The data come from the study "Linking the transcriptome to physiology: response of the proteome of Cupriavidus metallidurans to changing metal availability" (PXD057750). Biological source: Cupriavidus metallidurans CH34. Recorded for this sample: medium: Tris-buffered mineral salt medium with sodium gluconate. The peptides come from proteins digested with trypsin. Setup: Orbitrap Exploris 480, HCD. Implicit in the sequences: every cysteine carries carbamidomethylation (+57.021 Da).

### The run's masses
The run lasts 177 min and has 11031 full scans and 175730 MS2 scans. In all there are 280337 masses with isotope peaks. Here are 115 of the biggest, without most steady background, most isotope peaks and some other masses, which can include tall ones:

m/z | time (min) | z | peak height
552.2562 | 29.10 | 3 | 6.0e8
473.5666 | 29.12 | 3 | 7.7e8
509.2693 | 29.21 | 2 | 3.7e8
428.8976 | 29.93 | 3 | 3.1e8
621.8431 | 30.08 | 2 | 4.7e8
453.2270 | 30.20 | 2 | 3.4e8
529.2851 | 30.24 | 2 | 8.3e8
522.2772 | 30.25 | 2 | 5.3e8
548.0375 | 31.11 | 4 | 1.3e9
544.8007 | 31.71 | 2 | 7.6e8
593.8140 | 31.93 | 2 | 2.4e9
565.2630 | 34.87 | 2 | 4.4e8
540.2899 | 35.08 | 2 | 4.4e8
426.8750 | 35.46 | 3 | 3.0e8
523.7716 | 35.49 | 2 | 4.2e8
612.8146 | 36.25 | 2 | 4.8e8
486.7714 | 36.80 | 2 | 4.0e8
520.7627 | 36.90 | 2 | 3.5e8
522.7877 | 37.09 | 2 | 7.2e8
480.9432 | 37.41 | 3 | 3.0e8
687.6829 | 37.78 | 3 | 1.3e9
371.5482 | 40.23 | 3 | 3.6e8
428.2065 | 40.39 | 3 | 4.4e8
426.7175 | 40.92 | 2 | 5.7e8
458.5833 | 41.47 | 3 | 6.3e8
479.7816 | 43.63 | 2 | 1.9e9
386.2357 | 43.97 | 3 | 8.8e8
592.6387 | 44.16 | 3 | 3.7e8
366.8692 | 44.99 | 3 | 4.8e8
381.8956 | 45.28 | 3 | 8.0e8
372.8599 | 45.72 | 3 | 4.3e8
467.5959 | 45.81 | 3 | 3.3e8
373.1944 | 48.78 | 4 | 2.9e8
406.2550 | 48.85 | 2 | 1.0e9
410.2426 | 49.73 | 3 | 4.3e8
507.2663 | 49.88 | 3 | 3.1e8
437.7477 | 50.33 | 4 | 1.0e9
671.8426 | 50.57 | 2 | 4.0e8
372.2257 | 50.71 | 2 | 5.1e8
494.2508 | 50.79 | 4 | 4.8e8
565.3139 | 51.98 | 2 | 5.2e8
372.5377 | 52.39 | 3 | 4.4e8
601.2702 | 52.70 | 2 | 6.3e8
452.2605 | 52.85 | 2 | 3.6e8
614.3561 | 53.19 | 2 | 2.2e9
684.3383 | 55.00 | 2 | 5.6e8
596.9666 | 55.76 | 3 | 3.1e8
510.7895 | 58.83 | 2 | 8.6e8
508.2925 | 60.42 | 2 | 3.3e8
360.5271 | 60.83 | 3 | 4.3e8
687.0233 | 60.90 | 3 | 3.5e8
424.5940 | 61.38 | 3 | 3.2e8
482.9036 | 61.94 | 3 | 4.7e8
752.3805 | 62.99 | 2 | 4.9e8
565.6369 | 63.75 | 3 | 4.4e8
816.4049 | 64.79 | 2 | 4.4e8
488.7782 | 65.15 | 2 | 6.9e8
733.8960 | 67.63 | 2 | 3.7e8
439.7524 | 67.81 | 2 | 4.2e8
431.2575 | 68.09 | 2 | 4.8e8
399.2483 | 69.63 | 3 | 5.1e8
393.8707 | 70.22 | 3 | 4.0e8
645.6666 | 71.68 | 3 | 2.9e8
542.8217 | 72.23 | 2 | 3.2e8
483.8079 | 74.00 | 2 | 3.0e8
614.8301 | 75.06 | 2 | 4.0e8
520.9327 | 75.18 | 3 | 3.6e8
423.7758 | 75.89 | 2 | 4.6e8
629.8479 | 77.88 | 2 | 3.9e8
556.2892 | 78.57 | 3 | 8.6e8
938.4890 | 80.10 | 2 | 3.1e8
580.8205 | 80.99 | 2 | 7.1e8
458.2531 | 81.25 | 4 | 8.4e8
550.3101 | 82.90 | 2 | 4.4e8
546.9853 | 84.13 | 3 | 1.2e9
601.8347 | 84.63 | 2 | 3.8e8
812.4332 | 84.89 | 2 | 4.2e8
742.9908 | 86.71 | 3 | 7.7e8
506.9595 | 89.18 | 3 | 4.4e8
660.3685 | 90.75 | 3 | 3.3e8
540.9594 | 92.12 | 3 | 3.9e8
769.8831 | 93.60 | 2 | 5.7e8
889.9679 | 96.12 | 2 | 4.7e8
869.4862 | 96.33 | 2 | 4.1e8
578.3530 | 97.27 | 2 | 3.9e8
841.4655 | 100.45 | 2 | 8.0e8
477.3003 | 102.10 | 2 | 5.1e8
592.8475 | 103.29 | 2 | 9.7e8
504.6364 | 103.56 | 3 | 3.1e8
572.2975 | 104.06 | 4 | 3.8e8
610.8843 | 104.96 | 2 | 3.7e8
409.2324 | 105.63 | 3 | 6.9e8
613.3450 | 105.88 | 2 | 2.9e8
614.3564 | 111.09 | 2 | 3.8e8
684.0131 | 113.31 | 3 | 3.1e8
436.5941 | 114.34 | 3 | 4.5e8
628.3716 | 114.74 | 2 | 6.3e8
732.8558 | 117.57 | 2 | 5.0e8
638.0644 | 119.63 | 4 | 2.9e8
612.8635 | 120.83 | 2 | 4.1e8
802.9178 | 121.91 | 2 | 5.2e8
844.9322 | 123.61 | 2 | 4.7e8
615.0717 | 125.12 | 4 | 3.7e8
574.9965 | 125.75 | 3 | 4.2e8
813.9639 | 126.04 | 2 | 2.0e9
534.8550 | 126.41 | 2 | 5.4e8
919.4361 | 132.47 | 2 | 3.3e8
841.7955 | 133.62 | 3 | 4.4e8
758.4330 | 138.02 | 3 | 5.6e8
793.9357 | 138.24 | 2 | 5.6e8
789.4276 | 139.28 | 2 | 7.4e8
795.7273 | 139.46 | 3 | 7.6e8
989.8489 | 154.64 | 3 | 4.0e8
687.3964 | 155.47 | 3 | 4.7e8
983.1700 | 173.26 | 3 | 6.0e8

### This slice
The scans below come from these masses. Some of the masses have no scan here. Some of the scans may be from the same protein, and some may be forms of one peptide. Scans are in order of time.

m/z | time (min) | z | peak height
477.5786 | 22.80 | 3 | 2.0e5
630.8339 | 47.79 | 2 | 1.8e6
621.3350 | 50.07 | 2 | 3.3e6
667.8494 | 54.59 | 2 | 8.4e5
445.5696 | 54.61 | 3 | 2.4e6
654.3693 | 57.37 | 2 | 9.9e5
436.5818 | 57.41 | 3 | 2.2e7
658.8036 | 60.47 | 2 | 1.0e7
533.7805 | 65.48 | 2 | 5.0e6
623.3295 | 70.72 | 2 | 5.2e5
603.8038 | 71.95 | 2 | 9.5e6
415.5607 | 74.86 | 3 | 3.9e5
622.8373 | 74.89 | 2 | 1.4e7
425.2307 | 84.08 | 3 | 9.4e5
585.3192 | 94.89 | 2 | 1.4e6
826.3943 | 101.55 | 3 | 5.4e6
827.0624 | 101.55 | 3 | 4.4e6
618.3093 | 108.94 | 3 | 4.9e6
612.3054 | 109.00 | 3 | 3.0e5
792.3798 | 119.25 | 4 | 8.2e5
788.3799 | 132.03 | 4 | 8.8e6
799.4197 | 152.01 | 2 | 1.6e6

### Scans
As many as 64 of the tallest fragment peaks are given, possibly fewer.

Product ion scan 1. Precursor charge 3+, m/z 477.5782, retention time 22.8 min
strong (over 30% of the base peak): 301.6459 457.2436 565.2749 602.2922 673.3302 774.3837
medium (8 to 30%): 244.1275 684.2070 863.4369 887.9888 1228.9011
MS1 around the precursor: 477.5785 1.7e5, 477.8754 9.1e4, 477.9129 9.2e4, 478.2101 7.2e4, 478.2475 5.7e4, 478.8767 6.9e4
Annotated peaks:
602.2922: y6
301.6459: y6++
673.3302: y7 +A
774.3837: y8 +T
244.1275: b2 +DK
457.2436: b4 +NV
First choice: DKNVVTTAGT[-18.0106]TGER
Reliability: very low, 15%
Also possible: DKNVVTTAGTT[-18.0106]GER - very low, 15%; DKNVVTTAGTTGE[-18.0106]R - very low, 5%

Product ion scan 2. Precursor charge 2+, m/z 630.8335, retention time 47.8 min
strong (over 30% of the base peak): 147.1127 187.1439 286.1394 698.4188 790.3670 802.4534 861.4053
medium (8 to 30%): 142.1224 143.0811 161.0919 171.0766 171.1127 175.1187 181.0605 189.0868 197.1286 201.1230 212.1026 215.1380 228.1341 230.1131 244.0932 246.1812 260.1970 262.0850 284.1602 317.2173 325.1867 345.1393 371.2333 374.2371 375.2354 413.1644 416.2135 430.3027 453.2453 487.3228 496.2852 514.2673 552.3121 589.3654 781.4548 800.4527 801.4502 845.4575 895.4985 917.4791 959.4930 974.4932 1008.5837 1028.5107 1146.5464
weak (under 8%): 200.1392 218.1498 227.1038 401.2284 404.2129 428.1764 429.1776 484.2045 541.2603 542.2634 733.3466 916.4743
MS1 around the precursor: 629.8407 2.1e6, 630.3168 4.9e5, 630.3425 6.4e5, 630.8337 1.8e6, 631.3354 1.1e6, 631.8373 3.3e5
Annotated peaks:
147.1127: y1 +K
246.1812: y2 +V
374.2371: y3 +Q
487.3228: y4 +L
698.4188: y6 +PN
845.4575: y7 +M[+15.9949]
959.4930: y8 +N
189.0868: b2 +ST
416.2135: b4 +LN
781.4548: y7-CH4SO
895.4985: y8-CH4SO
1008.5837: y9-CH4SO
171.0766: b2-H2O
284.1602: b3-H2O
161.0919: a2
325.1867: int PNL
453.2453: int PNLQ
552.3121: int PNLQV
First choice: STLNM[+15.9949]PNLQVK
Reliability: very high, 99%
Also possible: none
Looks chimeric with: LGDLAGNEDLSR/2 at m/z 630.31, with b2 171.1127, y1 175.1187, b3 286.1394, y3 375.2354, y6 733.3466, y7 790.3670, y8 861.4053, y9 974.4932

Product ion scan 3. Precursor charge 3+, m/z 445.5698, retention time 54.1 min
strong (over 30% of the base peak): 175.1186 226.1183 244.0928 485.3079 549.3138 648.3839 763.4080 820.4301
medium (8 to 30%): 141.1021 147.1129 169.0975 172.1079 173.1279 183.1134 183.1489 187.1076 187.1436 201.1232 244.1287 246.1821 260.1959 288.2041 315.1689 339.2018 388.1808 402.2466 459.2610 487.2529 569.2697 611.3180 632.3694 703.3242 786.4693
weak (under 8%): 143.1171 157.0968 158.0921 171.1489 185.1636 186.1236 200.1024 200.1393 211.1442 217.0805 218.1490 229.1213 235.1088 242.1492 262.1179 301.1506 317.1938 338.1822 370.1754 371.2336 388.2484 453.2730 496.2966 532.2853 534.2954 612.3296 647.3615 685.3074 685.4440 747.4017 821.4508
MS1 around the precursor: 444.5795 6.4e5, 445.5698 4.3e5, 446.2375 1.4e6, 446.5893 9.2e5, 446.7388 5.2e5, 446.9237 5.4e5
Annotated peaks:
147.1129: y1 +K
260.1959: y2 +L
388.2484: y3 +Q
485.3079: y4 +P
632.3694: y5 +F
747.4017: y6 +D
244.1287: b2 +KD
388.1808: b4 +SG
487.2529: b5 +V
703.3242: b7 +TD
371.2336: y3-NH3
226.1183: b2-H2O
370.1754: b4-H2O
685.3074: b7-H2O
339.2018: int PQL
First choice: KDSGVTDFPQLK
Reliability: very high, 99%
Also possible: none

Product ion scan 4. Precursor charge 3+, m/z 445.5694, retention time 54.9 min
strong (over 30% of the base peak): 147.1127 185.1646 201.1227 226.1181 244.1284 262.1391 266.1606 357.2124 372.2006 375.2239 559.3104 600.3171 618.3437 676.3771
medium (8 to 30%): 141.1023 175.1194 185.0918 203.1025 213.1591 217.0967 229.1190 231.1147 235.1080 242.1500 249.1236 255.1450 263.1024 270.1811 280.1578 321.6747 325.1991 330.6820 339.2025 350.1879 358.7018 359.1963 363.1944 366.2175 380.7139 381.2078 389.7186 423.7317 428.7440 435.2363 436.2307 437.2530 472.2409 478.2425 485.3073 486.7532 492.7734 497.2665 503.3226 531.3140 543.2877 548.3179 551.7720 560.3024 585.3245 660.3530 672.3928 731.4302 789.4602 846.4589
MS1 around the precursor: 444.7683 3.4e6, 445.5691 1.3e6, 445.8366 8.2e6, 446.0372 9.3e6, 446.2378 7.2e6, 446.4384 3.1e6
The same precursor as scan 3. Shared peaks include scan 3's b2, y1 and y4.
Annotated peaks:
147.1127: y1 +K
485.3073: y4 +PQL
244.1284: b2 +KD
226.1181: b2-H2O
First choice: KDSGVTDFPQLK
Reliability: high, 90%
Also possible: none
Looks chimeric with: VLGAIYPR/2 at m/z 444.77, with y1 175.1194, b2 213.1591, b3 270.1811, y3 435.2363, y4 548.3179, y6 676.3771, y7 789.4602

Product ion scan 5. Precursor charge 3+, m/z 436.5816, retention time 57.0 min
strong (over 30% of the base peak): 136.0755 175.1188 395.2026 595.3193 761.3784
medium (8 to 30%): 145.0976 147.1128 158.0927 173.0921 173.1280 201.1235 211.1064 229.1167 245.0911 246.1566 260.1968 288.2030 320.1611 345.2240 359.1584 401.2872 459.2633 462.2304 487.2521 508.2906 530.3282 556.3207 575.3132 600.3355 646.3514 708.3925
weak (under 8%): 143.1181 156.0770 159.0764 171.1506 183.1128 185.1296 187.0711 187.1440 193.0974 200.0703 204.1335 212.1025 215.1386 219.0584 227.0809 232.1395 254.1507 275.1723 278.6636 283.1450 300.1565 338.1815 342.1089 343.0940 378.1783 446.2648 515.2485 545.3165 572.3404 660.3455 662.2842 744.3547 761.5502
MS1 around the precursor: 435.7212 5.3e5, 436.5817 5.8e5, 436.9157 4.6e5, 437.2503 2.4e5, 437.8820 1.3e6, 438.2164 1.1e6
Annotated peaks:
175.1188: y1 +R
338.1815: y2 +Y
395.2026: y3 +G
508.2906: y4 +L
595.3193: y5 +S
600.3355: b6
158.0927: y1-NH3
378.1783: y3-NH3
572.3404: a6
359.1584: int DSGV
136.0755: imm Y
First choice: IKDSGVISLGYR
Reliability: very high, 99%
Also possible: none

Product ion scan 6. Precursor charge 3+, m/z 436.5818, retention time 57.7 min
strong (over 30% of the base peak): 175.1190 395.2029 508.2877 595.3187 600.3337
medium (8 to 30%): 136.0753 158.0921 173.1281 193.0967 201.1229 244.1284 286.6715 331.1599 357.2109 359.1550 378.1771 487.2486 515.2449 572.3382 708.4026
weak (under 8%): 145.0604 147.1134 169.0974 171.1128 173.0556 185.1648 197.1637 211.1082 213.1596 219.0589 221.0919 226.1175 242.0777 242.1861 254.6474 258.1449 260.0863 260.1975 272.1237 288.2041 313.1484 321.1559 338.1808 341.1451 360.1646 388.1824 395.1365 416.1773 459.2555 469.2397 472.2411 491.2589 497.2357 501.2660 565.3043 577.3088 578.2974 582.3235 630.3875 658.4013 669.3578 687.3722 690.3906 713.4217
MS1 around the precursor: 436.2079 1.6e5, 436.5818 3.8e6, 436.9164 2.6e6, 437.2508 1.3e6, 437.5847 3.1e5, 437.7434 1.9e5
Same precursor as scan 5. The peaks in common include that scan's b6, y1, y2, y3, y4 and y5.
Annotated peaks:
175.1190: y1 +R
338.1808: y2 +Y
395.2029: y3 +G
508.2877: y4 +L
254.6474: y4++
595.3187: y5 +S
708.4026: y6 +I
242.1861: b2 +IK
357.2109: b3 +D
501.2660: b5 +SG
600.3337: b6 +V
713.4217: b7 +I
158.0921: y1-NH3
321.1559: y2-NH3
378.1771: y3-NH3
491.2589: y4-NH3
577.3088: y5-H2O
578.2974: y5-NH3
690.3906: y6-H2O
582.3235: b6-H2O
572.3382: a6
145.0604: int SG
171.1128: int LG
173.1281: int IS-CO
185.1648: int VI-CO
193.0967: int GY-CO
201.1229: int IS
213.1596: int VI
221.0919: int GY
242.0777: int DSG-H2O
244.1284: int KD
258.1449: int SLG
260.0863: int DSG
313.1484: int KDS-H2O
331.1599: int KDS
359.1550: int DSGV
388.1824: int KDSG
136.0753: imm Y
First choice: IKDSGVISLGYR
Reliability: very high, 99%
Also possible: none

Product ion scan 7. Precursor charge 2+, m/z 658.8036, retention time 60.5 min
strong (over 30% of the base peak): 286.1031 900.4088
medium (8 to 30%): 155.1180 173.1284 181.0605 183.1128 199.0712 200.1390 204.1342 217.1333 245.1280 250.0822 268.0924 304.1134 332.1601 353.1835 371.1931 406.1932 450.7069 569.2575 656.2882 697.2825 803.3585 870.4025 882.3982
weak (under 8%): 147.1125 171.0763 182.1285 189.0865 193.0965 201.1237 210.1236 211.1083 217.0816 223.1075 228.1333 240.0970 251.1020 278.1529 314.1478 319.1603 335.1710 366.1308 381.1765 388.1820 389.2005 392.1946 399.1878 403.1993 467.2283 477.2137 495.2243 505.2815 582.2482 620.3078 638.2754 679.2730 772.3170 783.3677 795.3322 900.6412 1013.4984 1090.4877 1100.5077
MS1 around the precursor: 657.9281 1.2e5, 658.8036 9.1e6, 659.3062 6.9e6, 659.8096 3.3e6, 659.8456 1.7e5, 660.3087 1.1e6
Annotated peaks:
147.1125: y1 +K
204.1342: y2 +G
319.1603: y3 +D
406.1932: y4 +S
569.2575: y5 +Y
656.2882: y6 +S
803.3585: y7 +F
900.4088: y8 +P
450.7069: y8++
1013.4984: y9 +I
217.0816: b2 +ES
304.1134: b3 +S
388.1820: y4-H2O
638.2754: y6-H2O
882.3982: y8-H2O
199.0712: b2-H2O
286.1031: b3-H2O
399.1878: b4-H2O
189.0865: a2
173.1284: int SI-CO
183.1128: int SI-H2O
201.1237: int SI
217.1333: int PF-CO
223.1075: int SY-CO
245.1280: int PF
251.1020: int SY
314.1478: int PFS-H2O
332.1601: int PFS
366.1308: int YSD
495.2243: int PFSY
697.2825: int PFSYSD
First choice: ESSIPFSYSDGK
Reliability: very high, 99%
Also possible: none
Looks chimeric with: QVGYSYDINMK/2 at m/z 659.31, with b2 228.1333, y2 278.1529, y3 392.1946, y4 505.2815, y5 620.3078, y6 783.3677, y7 870.4025, y9 1090.4877

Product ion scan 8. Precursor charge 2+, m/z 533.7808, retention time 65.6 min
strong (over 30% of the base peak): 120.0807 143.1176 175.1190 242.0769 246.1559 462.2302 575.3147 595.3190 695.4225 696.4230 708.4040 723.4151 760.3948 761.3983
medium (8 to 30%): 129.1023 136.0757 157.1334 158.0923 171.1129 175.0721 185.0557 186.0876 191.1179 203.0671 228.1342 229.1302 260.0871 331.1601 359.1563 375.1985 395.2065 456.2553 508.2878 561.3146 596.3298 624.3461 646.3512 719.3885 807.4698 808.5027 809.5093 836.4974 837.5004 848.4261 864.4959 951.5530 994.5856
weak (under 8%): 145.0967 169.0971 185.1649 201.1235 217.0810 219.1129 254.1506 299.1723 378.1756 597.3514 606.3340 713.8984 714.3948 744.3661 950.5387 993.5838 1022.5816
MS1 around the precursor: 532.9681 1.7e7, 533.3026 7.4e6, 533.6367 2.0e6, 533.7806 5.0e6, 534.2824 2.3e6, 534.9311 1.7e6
Relative to scan 5, this peptide measures about 241.18 Da lighter. The peaks in common include scan 5's y1, y3, y4 and y5. Moved by the same mass: that scan's b6 to 359.1563 (b4 here).
Annotated peaks:
175.1190: y1 +R
395.2065: y3 +GY
508.2878: y4 +L
595.3190: y5 +S
708.4040: y6 +I
807.4698: y7 +V
864.4959: y8 +G
203.0671: b2 +DS
260.0871: b3 +G
359.1563: b4 +V
158.0923: y1-NH3
378.1756: y3-NH3
185.0557: b2-H2O
242.0769: b3-H2O
175.0721: a2
331.1601: a4
136.0757: imm Y
First choice: DSGVISLGYR
Reliability: very high, 99%
Also possible: none
Looks chimeric with: AVERPAVINAISEAR/3 at m/z 532.63, with b2 171.1129, y2 246.1559, y3 375.1985, b4 456.2553, y4 462.2302, y5 575.3147, b6 624.3461, y6 646.3512, b7 723.4151, y7 760.3948, b8 836.4974, b9 950.5387

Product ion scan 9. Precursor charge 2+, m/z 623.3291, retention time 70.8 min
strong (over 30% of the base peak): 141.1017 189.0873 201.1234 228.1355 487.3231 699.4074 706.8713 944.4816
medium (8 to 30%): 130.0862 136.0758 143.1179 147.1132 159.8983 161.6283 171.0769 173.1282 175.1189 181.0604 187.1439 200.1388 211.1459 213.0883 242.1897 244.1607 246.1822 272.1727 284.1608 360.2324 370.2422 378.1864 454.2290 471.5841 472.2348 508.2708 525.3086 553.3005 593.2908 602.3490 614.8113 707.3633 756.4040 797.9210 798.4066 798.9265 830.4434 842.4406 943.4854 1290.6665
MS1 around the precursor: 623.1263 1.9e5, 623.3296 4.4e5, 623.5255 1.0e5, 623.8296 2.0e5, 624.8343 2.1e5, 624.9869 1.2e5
Compared with scan 2, the neutral mass is about 15.01 Da lighter. Recurring here: scan 2's b2, y1, y2 and y4. Moved by the same mass: scan 2's y7 to 830.4434, y8 to 944.4816.
Annotated peaks:
147.1132: y1 +K
246.1822: y2 +V
487.3231: y4 +LQ
602.3490: y5 +N[+0.9840]
699.4074: y6 +P
830.4434: y7 +M
944.4816: y8 +N
189.0873: b2 +ST
130.0862: y1-NH3
171.0769: b2-H2O
284.1608: b3-H2O
614.8113: precursor-NH3++
454.2290: int PN[+0.9840]LQ
553.3005: int PN[+0.9840]LQV
First choice: STLNMPN[+0.9840]LQVK
Reliability: very high, 98%
Also possible: none

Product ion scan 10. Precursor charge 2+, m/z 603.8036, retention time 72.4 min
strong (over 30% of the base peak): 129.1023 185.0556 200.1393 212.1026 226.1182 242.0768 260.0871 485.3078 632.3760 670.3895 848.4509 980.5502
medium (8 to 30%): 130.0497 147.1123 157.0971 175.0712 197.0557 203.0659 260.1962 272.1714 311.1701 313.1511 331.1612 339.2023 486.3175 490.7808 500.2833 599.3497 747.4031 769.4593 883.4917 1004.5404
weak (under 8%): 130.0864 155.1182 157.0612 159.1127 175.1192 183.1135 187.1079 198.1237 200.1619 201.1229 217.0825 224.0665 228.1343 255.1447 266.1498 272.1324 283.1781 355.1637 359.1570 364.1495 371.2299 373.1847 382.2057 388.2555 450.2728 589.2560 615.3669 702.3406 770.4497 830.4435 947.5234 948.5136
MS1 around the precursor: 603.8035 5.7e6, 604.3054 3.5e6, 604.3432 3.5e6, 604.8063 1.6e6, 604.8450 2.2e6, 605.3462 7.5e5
Compared with scan 3, the neutral mass is about 128.09 Da lighter. The peaks in common include scan 3's y1, y2, y3, y4, y5 and y6. Moved by the same mass: that scan's b4 to 260.0871 (b3 here), b5 to 359.1570 (b4 here).
Annotated peaks:
147.1123: y1 +K
260.1962: y2 +L
388.2555: y3 +Q
485.3078: y4 +P
632.3760: y5 +F
747.4031: y6 +D
848.4509: y7 +T
947.5234: y8 +V
1004.5404: y9 +G
203.0659: b2 +DS
260.0871: b3 +G
359.1570: b4 +V
129.1023: y1-H2O
130.0864: y1-NH3
371.2299: y3-NH3
830.4435: y7-H2O
185.0556: b2-H2O
242.0768: b3-H2O
175.0712: a2
331.1612: a4
157.0971: int GV
183.1135: int VT-H2O
198.1237: int PQ-CO
201.1229: int VT
217.0825: int TD
226.1182: int PQ
339.2023: int PQL
364.1495: int TDF
373.1847: int FPQ
First choice: DSGVTDFPQLK
Reliability: very high, 99%
Also possible: none
Looks chimeric with: NLPNVAVVEPR/2 at m/z 604.34, with y1 175.1192, b2 228.1343, y2 272.1714, y4 500.2833, y5 599.3497, y6 670.3895, y7 769.4593, y9 980.5502

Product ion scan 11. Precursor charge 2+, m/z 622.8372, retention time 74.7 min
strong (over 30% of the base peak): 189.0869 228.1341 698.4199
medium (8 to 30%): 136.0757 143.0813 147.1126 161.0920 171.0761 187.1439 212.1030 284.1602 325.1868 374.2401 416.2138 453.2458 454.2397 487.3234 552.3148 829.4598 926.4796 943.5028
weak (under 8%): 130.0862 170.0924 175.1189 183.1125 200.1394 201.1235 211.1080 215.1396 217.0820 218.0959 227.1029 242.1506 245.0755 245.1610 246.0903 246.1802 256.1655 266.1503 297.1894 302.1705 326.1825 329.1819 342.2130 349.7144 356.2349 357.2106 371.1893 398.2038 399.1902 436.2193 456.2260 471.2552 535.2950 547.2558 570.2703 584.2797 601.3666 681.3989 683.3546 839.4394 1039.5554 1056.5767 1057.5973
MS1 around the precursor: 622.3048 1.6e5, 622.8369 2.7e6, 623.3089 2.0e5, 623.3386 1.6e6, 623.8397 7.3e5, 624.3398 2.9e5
Compared with scan 9, the neutral mass is about 0.98 Da lighter. The peaks in common include that scan's b2, y1, y2 and y4. Shifted by that mass: scan 9's y5 to 601.3666, y6 to 698.4199, y7 to 829.4598, y8 to 943.5028.
Annotated peaks:
147.1126: y1 +K
246.1802: y2 +V
374.2401: y3 +Q
487.3234: y4 +L
601.3666: y5 +N
698.4199: y6 +P
349.7144: y6++
829.4598: y7 +M
943.5028: y8 +N
1056.5767: y9 +L
189.0869: b2 +ST
302.1705: b3 +L
416.2138: b4 +N
547.2558: b5 +M
130.0862: y1-NH3
357.2106: y3-NH3
681.3989: y6-NH3
926.4796: y8-NH3
1039.5554: y9-NH3
171.0761: b2-H2O
284.1602: b3-H2O
398.2038: b4-H2O
399.1902: b4-NH3
161.0920: a2
187.1439: int TL-CO
200.1394: int LN-CO
212.1030: int PN
215.1396: int TL
218.0959: int NM-CO
228.1341: int LN
242.1506: int LQ
246.0903: int NM
325.1868: int PNL
329.1819: int TLN
453.2458: int PNLQ
456.2260: int LNMP
552.3148: int PNLQV
First choice: STLNMPNLQVK
Reliability: very high, 99%
Also possible: none

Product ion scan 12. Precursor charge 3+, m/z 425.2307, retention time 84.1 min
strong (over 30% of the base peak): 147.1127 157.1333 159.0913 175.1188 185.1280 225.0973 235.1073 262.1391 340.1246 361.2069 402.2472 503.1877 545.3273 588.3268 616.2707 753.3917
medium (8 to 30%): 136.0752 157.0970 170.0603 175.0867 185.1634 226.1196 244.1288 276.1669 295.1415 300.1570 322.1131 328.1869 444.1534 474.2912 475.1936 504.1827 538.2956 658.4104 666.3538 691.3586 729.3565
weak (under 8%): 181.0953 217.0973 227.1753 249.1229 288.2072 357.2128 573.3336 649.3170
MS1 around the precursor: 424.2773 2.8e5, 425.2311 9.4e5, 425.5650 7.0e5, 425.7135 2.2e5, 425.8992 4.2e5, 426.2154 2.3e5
Annotated peaks:
147.1127: y1 +K
262.1391: y2 +D
361.2069: y3 +V
474.2912: y4 +I
545.3273: y5 +A
658.4104: y6 +L
225.0973: b2 +SH
340.1246: b3 +D
503.1877: b4 +Y
616.2707: b5 +L
729.3565: b6 +L
244.1288: y2-H2O
322.1131: b3-H2O
475.1936: a4
157.1333: int LA-CO
185.1280: int LA
227.1753: int LL
328.1869: int IVD
136.0752: imm Y
First choice: SHDYLLAIVDK
Reliability: very high, 99%
Also possible: none

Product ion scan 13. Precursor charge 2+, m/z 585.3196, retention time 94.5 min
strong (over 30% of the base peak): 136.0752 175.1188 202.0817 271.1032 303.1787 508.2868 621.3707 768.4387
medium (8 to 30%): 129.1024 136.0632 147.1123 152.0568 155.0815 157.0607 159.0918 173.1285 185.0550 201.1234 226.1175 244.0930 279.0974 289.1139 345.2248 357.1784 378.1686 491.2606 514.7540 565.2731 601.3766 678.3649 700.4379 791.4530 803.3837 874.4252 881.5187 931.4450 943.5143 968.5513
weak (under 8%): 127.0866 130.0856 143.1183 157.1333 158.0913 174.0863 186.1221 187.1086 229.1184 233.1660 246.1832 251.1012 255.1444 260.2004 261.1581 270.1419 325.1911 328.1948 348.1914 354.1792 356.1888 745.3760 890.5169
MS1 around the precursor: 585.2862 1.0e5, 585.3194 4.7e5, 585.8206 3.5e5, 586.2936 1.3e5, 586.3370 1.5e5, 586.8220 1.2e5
Annotated peaks:
175.1188: y1 +R
345.2248: y3 +GI
508.2868: y4 +Y
621.3707: y5 +I
768.4387: y6 +F
881.5187: y7 +L
968.5513: y8 +S
202.0817: b2 +SN
289.1139: b3 +S
158.0913: y1-NH3
328.1948: y3-NH3
491.2606: y4-NH3
185.0550: b2-NH3
271.1032: b3-H2O
174.0863: a2
173.1285: int SL-CO
201.1234: int SL
233.1660: int LF-CO
261.1581: int LF
348.1914: int SLF
136.0752: imm Y
First choice: SNSLFIYGIR
Reliability: very high, 99%
Also possible: none

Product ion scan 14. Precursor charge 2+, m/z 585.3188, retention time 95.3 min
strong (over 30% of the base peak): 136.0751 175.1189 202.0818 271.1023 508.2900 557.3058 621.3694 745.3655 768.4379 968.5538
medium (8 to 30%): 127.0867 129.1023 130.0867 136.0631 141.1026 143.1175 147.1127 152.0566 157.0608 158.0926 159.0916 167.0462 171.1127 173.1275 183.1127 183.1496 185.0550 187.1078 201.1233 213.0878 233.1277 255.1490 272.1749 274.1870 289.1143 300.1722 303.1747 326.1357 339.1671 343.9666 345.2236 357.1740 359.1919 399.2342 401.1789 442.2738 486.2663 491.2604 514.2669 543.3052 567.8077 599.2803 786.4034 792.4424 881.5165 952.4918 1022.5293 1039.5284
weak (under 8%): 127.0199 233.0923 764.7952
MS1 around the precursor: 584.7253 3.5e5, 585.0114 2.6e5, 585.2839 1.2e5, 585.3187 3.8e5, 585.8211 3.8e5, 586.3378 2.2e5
The same precursor as scan 13. The peaks in common include scan 13's b3, y1, y3, y4, y5, y6, y7 and y8.
Annotated peaks:
175.1189: y1 +R
345.2236: y3 +GI
508.2900: y4 +Y
621.3694: y5 +I
768.4379: y6 +F
881.5165: y7 +L
968.5538: y8 +S
202.0818: b2 +SN
289.1143: b3 +S
158.0926: y1-NH3
491.2604: y4-NH3
185.0550: b2-NH3
271.1023: b3-H2O
143.1175: int GI-CO
171.1127: int GI
173.1275: int SL-CO
183.1127: int SL-H2O
201.1233: int SL
136.0751: imm Y
First choice: SNSLFIYGIR
Reliability: very high, 99%
Also possible: none

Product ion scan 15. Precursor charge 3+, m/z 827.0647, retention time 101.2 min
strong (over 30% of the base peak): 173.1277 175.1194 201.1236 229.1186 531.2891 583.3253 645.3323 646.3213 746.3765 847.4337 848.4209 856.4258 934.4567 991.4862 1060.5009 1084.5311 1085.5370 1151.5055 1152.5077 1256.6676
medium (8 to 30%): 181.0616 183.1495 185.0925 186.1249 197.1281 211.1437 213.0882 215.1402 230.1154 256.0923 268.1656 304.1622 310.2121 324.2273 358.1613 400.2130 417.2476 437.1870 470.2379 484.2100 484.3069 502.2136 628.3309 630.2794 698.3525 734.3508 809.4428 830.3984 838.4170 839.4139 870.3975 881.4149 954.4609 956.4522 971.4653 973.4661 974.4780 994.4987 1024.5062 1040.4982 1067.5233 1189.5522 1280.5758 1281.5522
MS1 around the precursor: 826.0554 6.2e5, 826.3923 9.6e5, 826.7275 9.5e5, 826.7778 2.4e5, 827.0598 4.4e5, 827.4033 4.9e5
Annotated peaks:
175.1194: y1 +R
304.1622: y2 +E
417.2476: y3 +L
531.2891: y4 +N
645.3323: y5 +N
746.3765: y6 +T
847.4337: y7 +T
934.4567: y8 +S
991.4862: y9 +G
1151.5055: y10 +C
1280.5758: y11 +E
211.1437: b2 +IP
324.2273: b3 +L
583.3253: b5 +MQ
698.3525: b6 +N[+0.9840]
856.4258: b8 +GT
1084.5311: b10 +ID
400.2130: y3-NH3
830.3984: y7-NH3
973.4661: y9-H2O
881.4149: y16-H2O++
838.4170: b8-H2O
1067.5233: b10-NH3
183.1495: a2
197.1281: int TI-H2O
201.1236: int ID-CO
215.1402: int TI
229.1186: int ID
358.1613: int DIE
839.4139: b8-H2O isotope
974.4780: y9-H2O isotope
1085.5370: b10 isotope
1152.5077: y10 isotope
First choice: IPLMQN[+0.9840]GTIDIECGSTTNNLER picked at isotope +2
Reliability: high, 90%
Also possible: none

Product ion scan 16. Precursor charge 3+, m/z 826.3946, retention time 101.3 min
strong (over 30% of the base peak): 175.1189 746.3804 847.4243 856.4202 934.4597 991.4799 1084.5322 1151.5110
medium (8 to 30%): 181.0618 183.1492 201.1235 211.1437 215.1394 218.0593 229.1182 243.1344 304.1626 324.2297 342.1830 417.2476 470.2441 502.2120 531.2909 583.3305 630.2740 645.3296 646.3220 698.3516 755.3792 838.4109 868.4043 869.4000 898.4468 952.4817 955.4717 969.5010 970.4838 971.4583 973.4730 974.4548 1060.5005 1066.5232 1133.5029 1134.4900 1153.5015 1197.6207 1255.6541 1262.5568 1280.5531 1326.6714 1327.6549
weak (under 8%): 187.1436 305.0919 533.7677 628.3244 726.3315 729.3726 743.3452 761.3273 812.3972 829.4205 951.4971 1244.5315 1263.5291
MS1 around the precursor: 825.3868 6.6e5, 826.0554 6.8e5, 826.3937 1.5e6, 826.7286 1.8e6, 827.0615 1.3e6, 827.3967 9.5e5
Annotated peaks:
175.1189: y1 +R
304.1626: y2 +E
417.2476: y3 +L
531.2909: y4 +N
645.3296: y5 +N
746.3804: y6 +T
847.4243: y7 +T
934.4597: y8 +S
991.4799: y9 +G
1151.5110: y10 +C
1280.5531: y11 +E
211.1437: b2 +IP
324.2297: b3 +L
583.3305: b5 +MQ
698.3516: b6 +N[+0.9840]
755.3792: b7 +G
856.4202: b8 +T
969.5010: b9 +I
1084.5322: b10 +D
1197.6207: b11 +I
1326.6714: b12 +E
829.4205: y7-H2O
973.4730: y9-H2O
974.4548: y9-NH3
1133.5029: y10-H2O
1134.4900: y10-NH3
1262.5568: y11-H2O
1263.5291: y11-NH3
838.4109: b8-H2O
951.4971: b9-H2O
952.4817: b9-NH3
1066.5232: b10-H2O
183.1492: a2
187.1436: int TI-CO
201.1235: int ID-CO
215.1394: int TI
218.0593: int CG
229.1182: int ID
243.1344: int IE
305.0919: int CGS
342.1830: int PLM
470.2441: int PLMQ
First choice: IPLMQN[+0.9840]GTIDIECGSTTNNLER
Reliability: very high, 98%
Also possible: none

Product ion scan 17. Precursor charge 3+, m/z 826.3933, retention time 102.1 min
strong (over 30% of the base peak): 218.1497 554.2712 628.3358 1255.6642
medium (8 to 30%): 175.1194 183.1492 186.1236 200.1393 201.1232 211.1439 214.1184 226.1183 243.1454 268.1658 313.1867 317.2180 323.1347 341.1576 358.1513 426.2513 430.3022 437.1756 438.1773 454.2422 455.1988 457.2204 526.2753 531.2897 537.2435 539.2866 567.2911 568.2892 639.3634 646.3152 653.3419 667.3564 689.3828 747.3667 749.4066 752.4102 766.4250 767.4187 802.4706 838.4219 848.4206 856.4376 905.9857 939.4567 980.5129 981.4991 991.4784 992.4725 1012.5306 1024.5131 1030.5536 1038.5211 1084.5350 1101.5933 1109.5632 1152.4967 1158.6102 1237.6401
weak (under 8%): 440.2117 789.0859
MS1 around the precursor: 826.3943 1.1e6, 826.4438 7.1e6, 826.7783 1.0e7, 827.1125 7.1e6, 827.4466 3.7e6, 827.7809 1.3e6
Same precursor as scan 16. A modification may sit on another residue here, which would move the fragments between the two sites. The peaks in common include scan 16's b2, y1 and y4.
Annotated peaks:
175.1194: y1 +R
531.2897: y4 +NLE
646.3152: y5 +N[+0.9840]
747.3667: y6 +T
848.4206: y7 +T
992.4725: y9 +GS
1152.4967: y10 +C
211.1439: b2 +IP
838.4219: b8-NH3
183.1492: a2
First choice: IPLMQNGTIDIECGSTTN[+0.9840]NLER
Reliability: moderate, 80%
Also possible: none

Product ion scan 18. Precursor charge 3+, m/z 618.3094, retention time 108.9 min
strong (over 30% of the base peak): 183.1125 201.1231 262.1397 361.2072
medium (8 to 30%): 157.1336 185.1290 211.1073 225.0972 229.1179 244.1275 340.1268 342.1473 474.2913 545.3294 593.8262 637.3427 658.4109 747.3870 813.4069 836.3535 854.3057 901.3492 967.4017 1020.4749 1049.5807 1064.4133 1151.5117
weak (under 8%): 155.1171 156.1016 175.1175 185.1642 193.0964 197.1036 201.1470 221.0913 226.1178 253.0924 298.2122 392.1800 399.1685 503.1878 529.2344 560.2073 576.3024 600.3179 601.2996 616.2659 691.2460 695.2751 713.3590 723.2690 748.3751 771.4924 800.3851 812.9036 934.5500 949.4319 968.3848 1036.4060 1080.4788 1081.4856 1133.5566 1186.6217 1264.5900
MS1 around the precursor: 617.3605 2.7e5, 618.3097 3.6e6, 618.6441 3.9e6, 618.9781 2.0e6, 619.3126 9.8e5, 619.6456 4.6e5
Against scan 12, the neutral mass is about 579.24 Da heavier. The peaks in common include that scan's y2, y3, y4, y5 and y6.
Annotated peaks:
262.1397: y2 +DK
361.2072: y3 +V
474.2913: y4 +I
545.3294: y5 +A
658.4109: y6 +L
771.4924: y7 +L
934.5500: y8 +Y
1049.5807: y9 +D
593.8262: y10++ +H
637.3427: y11++ +S
747.3870: y13++ +GY
812.9036: y14++ +M
229.1179: b2 +EV
244.1275: y2-H2O
211.1073: b2-H2O
342.1473: b3-H2O
399.1685: b4-H2O
901.3492: b8-H2O
1064.4133: b9-H2O
201.1231: a2
157.1336: int LA-CO
185.1290: int LA
193.0964: int GY-CO
197.1036: int SH-CO
221.0913: int GY
225.0972: int SH
253.0924: int HD
298.2122: int LLA
340.1268: int SHD
392.1800: int DYL
503.1878: int YSHD
813.4069: y14++ isotope
First choice: EVMGYSHDYLLAIVDK
Reliability: very high, 99%
Also possible: none

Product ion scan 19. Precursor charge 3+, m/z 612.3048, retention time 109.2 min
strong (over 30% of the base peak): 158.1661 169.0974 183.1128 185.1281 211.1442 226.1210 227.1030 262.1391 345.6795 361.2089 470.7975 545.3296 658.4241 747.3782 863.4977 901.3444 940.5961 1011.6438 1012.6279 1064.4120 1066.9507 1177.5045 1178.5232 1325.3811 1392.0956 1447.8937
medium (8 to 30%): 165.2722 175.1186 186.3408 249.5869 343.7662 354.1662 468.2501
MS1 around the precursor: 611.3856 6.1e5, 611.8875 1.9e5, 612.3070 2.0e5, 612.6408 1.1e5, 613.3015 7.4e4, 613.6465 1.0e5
Annotated peaks:
262.1391: y2 +DK
361.2089: y3 +V
545.3296: y5 +AI
658.4241: y6 +L
747.3782: y13++
901.3444: b8
1064.4120: b9 +Y
1177.5045: b10 +L
183.1128: a2
First choice: [-18.0106]-EVMGYSHDYLLAIVDK
Reliability: low, 40%
Also possible: none

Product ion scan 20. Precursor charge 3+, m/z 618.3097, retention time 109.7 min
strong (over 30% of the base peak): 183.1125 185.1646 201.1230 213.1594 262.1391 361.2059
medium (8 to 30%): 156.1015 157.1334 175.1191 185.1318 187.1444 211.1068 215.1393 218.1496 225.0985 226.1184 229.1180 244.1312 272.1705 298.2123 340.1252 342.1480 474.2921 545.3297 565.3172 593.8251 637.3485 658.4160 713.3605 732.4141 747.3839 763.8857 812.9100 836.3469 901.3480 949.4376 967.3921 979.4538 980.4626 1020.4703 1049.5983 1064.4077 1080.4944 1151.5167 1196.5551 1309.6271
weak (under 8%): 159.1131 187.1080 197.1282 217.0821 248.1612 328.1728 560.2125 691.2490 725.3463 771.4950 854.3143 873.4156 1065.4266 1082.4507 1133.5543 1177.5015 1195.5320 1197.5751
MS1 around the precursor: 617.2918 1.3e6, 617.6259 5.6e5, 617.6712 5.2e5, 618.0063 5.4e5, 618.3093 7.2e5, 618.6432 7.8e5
The same precursor as scan 18. Recurring here: that scan's y5, y6, y7, y9, y10++, y11++, y13++ and y14++.
Annotated peaks:
262.1391: y2 +DK
361.2059: y3 +V
474.2921: y4 +I
545.3297: y5 +A
658.4160: y6 +L
771.4950: y7 +L
1049.5983: y9 +DY
593.8251: y10++ +H
637.3485: y11++ +S
747.3839: y13++ +GY
812.9100: y14++ +M
229.1180: b2 +EV
244.1312: y2-H2O
211.1068: b2-H2O
342.1480: b3-H2O
901.3480: b8-H2O
1064.4077: b9-H2O
1177.5015: b10-H2O
201.1230: a2
185.1646: int IV-CO
213.1594: int IV
225.0985: int SH
298.2123: int LLA
340.1252: int SHD
First choice: EVMGYSHDYLLAIVDK
Reliability: very high, 99%
Also possible: none

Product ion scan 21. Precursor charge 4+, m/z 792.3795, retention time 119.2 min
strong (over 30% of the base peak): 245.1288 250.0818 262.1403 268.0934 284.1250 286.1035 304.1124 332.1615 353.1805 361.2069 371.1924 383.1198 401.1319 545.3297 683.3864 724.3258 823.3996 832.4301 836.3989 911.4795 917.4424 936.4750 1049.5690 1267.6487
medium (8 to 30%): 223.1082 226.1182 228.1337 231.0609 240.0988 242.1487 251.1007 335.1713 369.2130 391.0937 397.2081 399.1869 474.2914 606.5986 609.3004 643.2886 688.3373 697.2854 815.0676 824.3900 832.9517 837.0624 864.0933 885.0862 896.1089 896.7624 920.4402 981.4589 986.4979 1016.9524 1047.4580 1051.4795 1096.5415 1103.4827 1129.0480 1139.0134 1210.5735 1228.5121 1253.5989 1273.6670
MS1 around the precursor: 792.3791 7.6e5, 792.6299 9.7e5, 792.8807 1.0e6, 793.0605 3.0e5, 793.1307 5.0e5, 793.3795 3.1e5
Compared with scan 20, the neutral mass is about 1313.58 Da heavier. Recurring here: that scan's y2, y3, y4 and y5.
Annotated peaks:
262.1403: y2 +DK
361.2069: y3 +V
474.2914: y4 +I
545.3297: y5 +A
1049.5690: y9
1273.6670: y11 +SH
1253.5989: y22++
885.0862: y23+++ +F
917.4424: y24+++ +P
304.1124: b3 +ESS
286.1035: b3-H2O
399.1869: b4-H2O
332.1615: int PFS
697.2854: int PFSYSD
First choice: ESSIPFSYSDGKEVM[+15.9949]GYSHDYLLAIVDK
Reliability: high, 90%
Also possible: none

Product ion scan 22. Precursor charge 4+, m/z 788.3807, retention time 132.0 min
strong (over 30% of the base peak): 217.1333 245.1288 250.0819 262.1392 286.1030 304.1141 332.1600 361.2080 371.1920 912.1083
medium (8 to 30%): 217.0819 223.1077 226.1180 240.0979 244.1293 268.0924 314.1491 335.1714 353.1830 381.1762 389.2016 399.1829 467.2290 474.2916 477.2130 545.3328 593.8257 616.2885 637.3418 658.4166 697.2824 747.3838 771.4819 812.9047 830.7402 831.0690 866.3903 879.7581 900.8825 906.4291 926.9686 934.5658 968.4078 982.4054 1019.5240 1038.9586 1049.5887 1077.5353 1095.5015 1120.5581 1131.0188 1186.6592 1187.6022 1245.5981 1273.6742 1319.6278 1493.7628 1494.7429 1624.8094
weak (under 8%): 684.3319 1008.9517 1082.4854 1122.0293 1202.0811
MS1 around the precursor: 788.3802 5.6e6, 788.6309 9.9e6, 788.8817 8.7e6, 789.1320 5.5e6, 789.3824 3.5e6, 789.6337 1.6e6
Against scan 21, this peptide measures about 16.00 Da lighter. Recurring here: scan 21's b3, y2, y3, y4, y5, y9 and y11. Moved by the same mass, divided by the ion's charge: scan 21's y22++ to 1245.5981, y23+++ to 879.7581, y24+++ to 912.1083.
Annotated peaks:
262.1392: y2 +DK
361.2080: y3 +V
474.2916: y4 +I
545.3328: y5 +A
658.4166: y6 +L
934.5658: y8 +YL
1049.5887: y9 +D
1186.6592: y10 +H
593.8257: y10++
1273.6742: y11 +S
637.3418: y11++
1493.7628: y13 +GY
747.3838: y13++
1624.8094: y14 +M
812.9047: y14++
926.9686: y16++ +EV
1019.5240: y18++ +GK
1120.5581: y20++ +SD
1202.0811: y21++ +Y
1245.5981: y22++ +S
830.7402: y22+++
879.7581: y23+++ +F
912.1083: y24+++ +P
217.0819: b2 +ES
304.1141: b3 +S
244.1293: y2-H2O
286.1030: b3-H2O
399.1829: b4-H2O
217.1333: int PF-CO
245.1288: int PF
314.1491: int PFS-H2O
332.1600: int PFS
697.2824: int PFSYSD
831.0690: y22+++ isotope
First choice: ESSIPFSYSDGKEVMGYSHDYLLAIVDK
Reliability: very high, 99%
Also possible: none

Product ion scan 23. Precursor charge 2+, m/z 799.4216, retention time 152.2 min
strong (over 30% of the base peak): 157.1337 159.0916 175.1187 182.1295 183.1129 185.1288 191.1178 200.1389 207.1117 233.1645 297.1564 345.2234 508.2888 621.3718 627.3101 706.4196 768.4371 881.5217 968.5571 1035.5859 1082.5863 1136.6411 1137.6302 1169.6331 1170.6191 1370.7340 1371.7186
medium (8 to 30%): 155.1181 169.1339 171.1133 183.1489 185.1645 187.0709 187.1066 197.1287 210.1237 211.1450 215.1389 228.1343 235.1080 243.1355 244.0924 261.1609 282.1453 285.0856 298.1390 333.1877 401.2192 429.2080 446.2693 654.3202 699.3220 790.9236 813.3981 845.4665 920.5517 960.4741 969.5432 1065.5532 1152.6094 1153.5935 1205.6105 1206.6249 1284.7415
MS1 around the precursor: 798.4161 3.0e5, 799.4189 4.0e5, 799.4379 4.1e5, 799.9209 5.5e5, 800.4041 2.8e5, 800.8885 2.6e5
Against scan 13, this peptide measures about 428.20 Da heavier. Recurring here: that scan's y1, y3, y4, y5, y6, y7 and y8.
Annotated peaks:
175.1187: y1 +R
345.2234: y3 +GI
508.2888: y4 +Y
621.3718: y5 +I
768.4371: y6 +F
881.5217: y7 +L
968.5571: y8 +S
1082.5863: y9 +N
1169.6331: y10 +S
282.1453: b3 +[-17.0265]-QVA
429.2080: b4 +F
1152.6094: y10-NH3
183.1129: a2
401.2192: a4
First choice: [-17.0265]-QVAFSNSLFIYGIR
Reliability: very high, 99%
Also possible: none
Looks chimeric with: QVSFTDTIFIIGTR/2 at m/z 799.43, with b2 228.1343, y3 333.1877, y4 446.2693, y6 706.4196, y8 920.5517, y9 1035.5859, y12 1370.7340

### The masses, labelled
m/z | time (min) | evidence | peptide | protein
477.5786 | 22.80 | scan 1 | DKNVVTTAGT[-18.0106]TGER (only a guess) | gltI, if the peptide is right
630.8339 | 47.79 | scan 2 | STLNM[+15.9949]PNLQVK | gltI
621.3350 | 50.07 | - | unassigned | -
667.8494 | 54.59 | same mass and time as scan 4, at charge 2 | KDSGVTDFPQLK | gltI
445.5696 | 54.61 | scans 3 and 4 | KDSGVTDFPQLK | gltI
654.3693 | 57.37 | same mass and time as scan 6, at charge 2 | IKDSGVISLGYR | gltI
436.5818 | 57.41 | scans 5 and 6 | IKDSGVISLGYR | gltI
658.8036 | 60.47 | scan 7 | ESSIPFSYSDGK | gltI
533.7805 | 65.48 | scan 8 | DSGVISLGYR | gltI
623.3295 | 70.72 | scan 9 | STLNMPN[+0.9840]LQVK | gltI
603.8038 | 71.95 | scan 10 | DSGVTDFPQLK | gltI
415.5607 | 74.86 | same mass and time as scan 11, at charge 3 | STLNMPNLQVK | gltI
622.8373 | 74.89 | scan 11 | STLNMPNLQVK | gltI
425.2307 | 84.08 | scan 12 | SHDYLLAIVDK | gltI
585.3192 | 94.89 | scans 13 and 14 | SNSLFIYGIR | gltI
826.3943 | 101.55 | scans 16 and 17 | IPLMQN[+0.9840]GTIDIECGSTTNNLER | gltI
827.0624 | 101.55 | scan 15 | IPLMQN[+0.9840]GTIDIECGSTTNNLER picked at isotope +2 | gltI
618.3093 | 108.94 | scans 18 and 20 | EVMGYSHDYLLAIVDK | gltI
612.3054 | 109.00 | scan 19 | [-18.0106]-EVMGYSHDYLLAIVDK (only a guess) | gltI, if the peptide is right
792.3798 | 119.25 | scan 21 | ESSIPFSYSDGKEVM[+15.9949]GYSHDYLLAIVDK | gltI
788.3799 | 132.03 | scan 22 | ESSIPFSYSDGKEVMGYSHDYLLAIVDK | gltI
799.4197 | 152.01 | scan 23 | [-17.0265]-QVAFSNSLFIYGIR | gltI

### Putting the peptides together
- Scans 2, 3, 4, 5, 6, 7, 8, 9, 10, 11, 12, 13, 14, 15, 16, 18, 20, 21, 22 and 23: 12 peptides of Glutamate and aspartate transporter subunit periplasmic-binding component of ABC superfamily (gltI, Q1LQI9). These scans cover residues 38-77, 80-90, 100-121, 124-137 and 142-153 of its 302 residues. Scans 1, 17 and 19 may belong here too.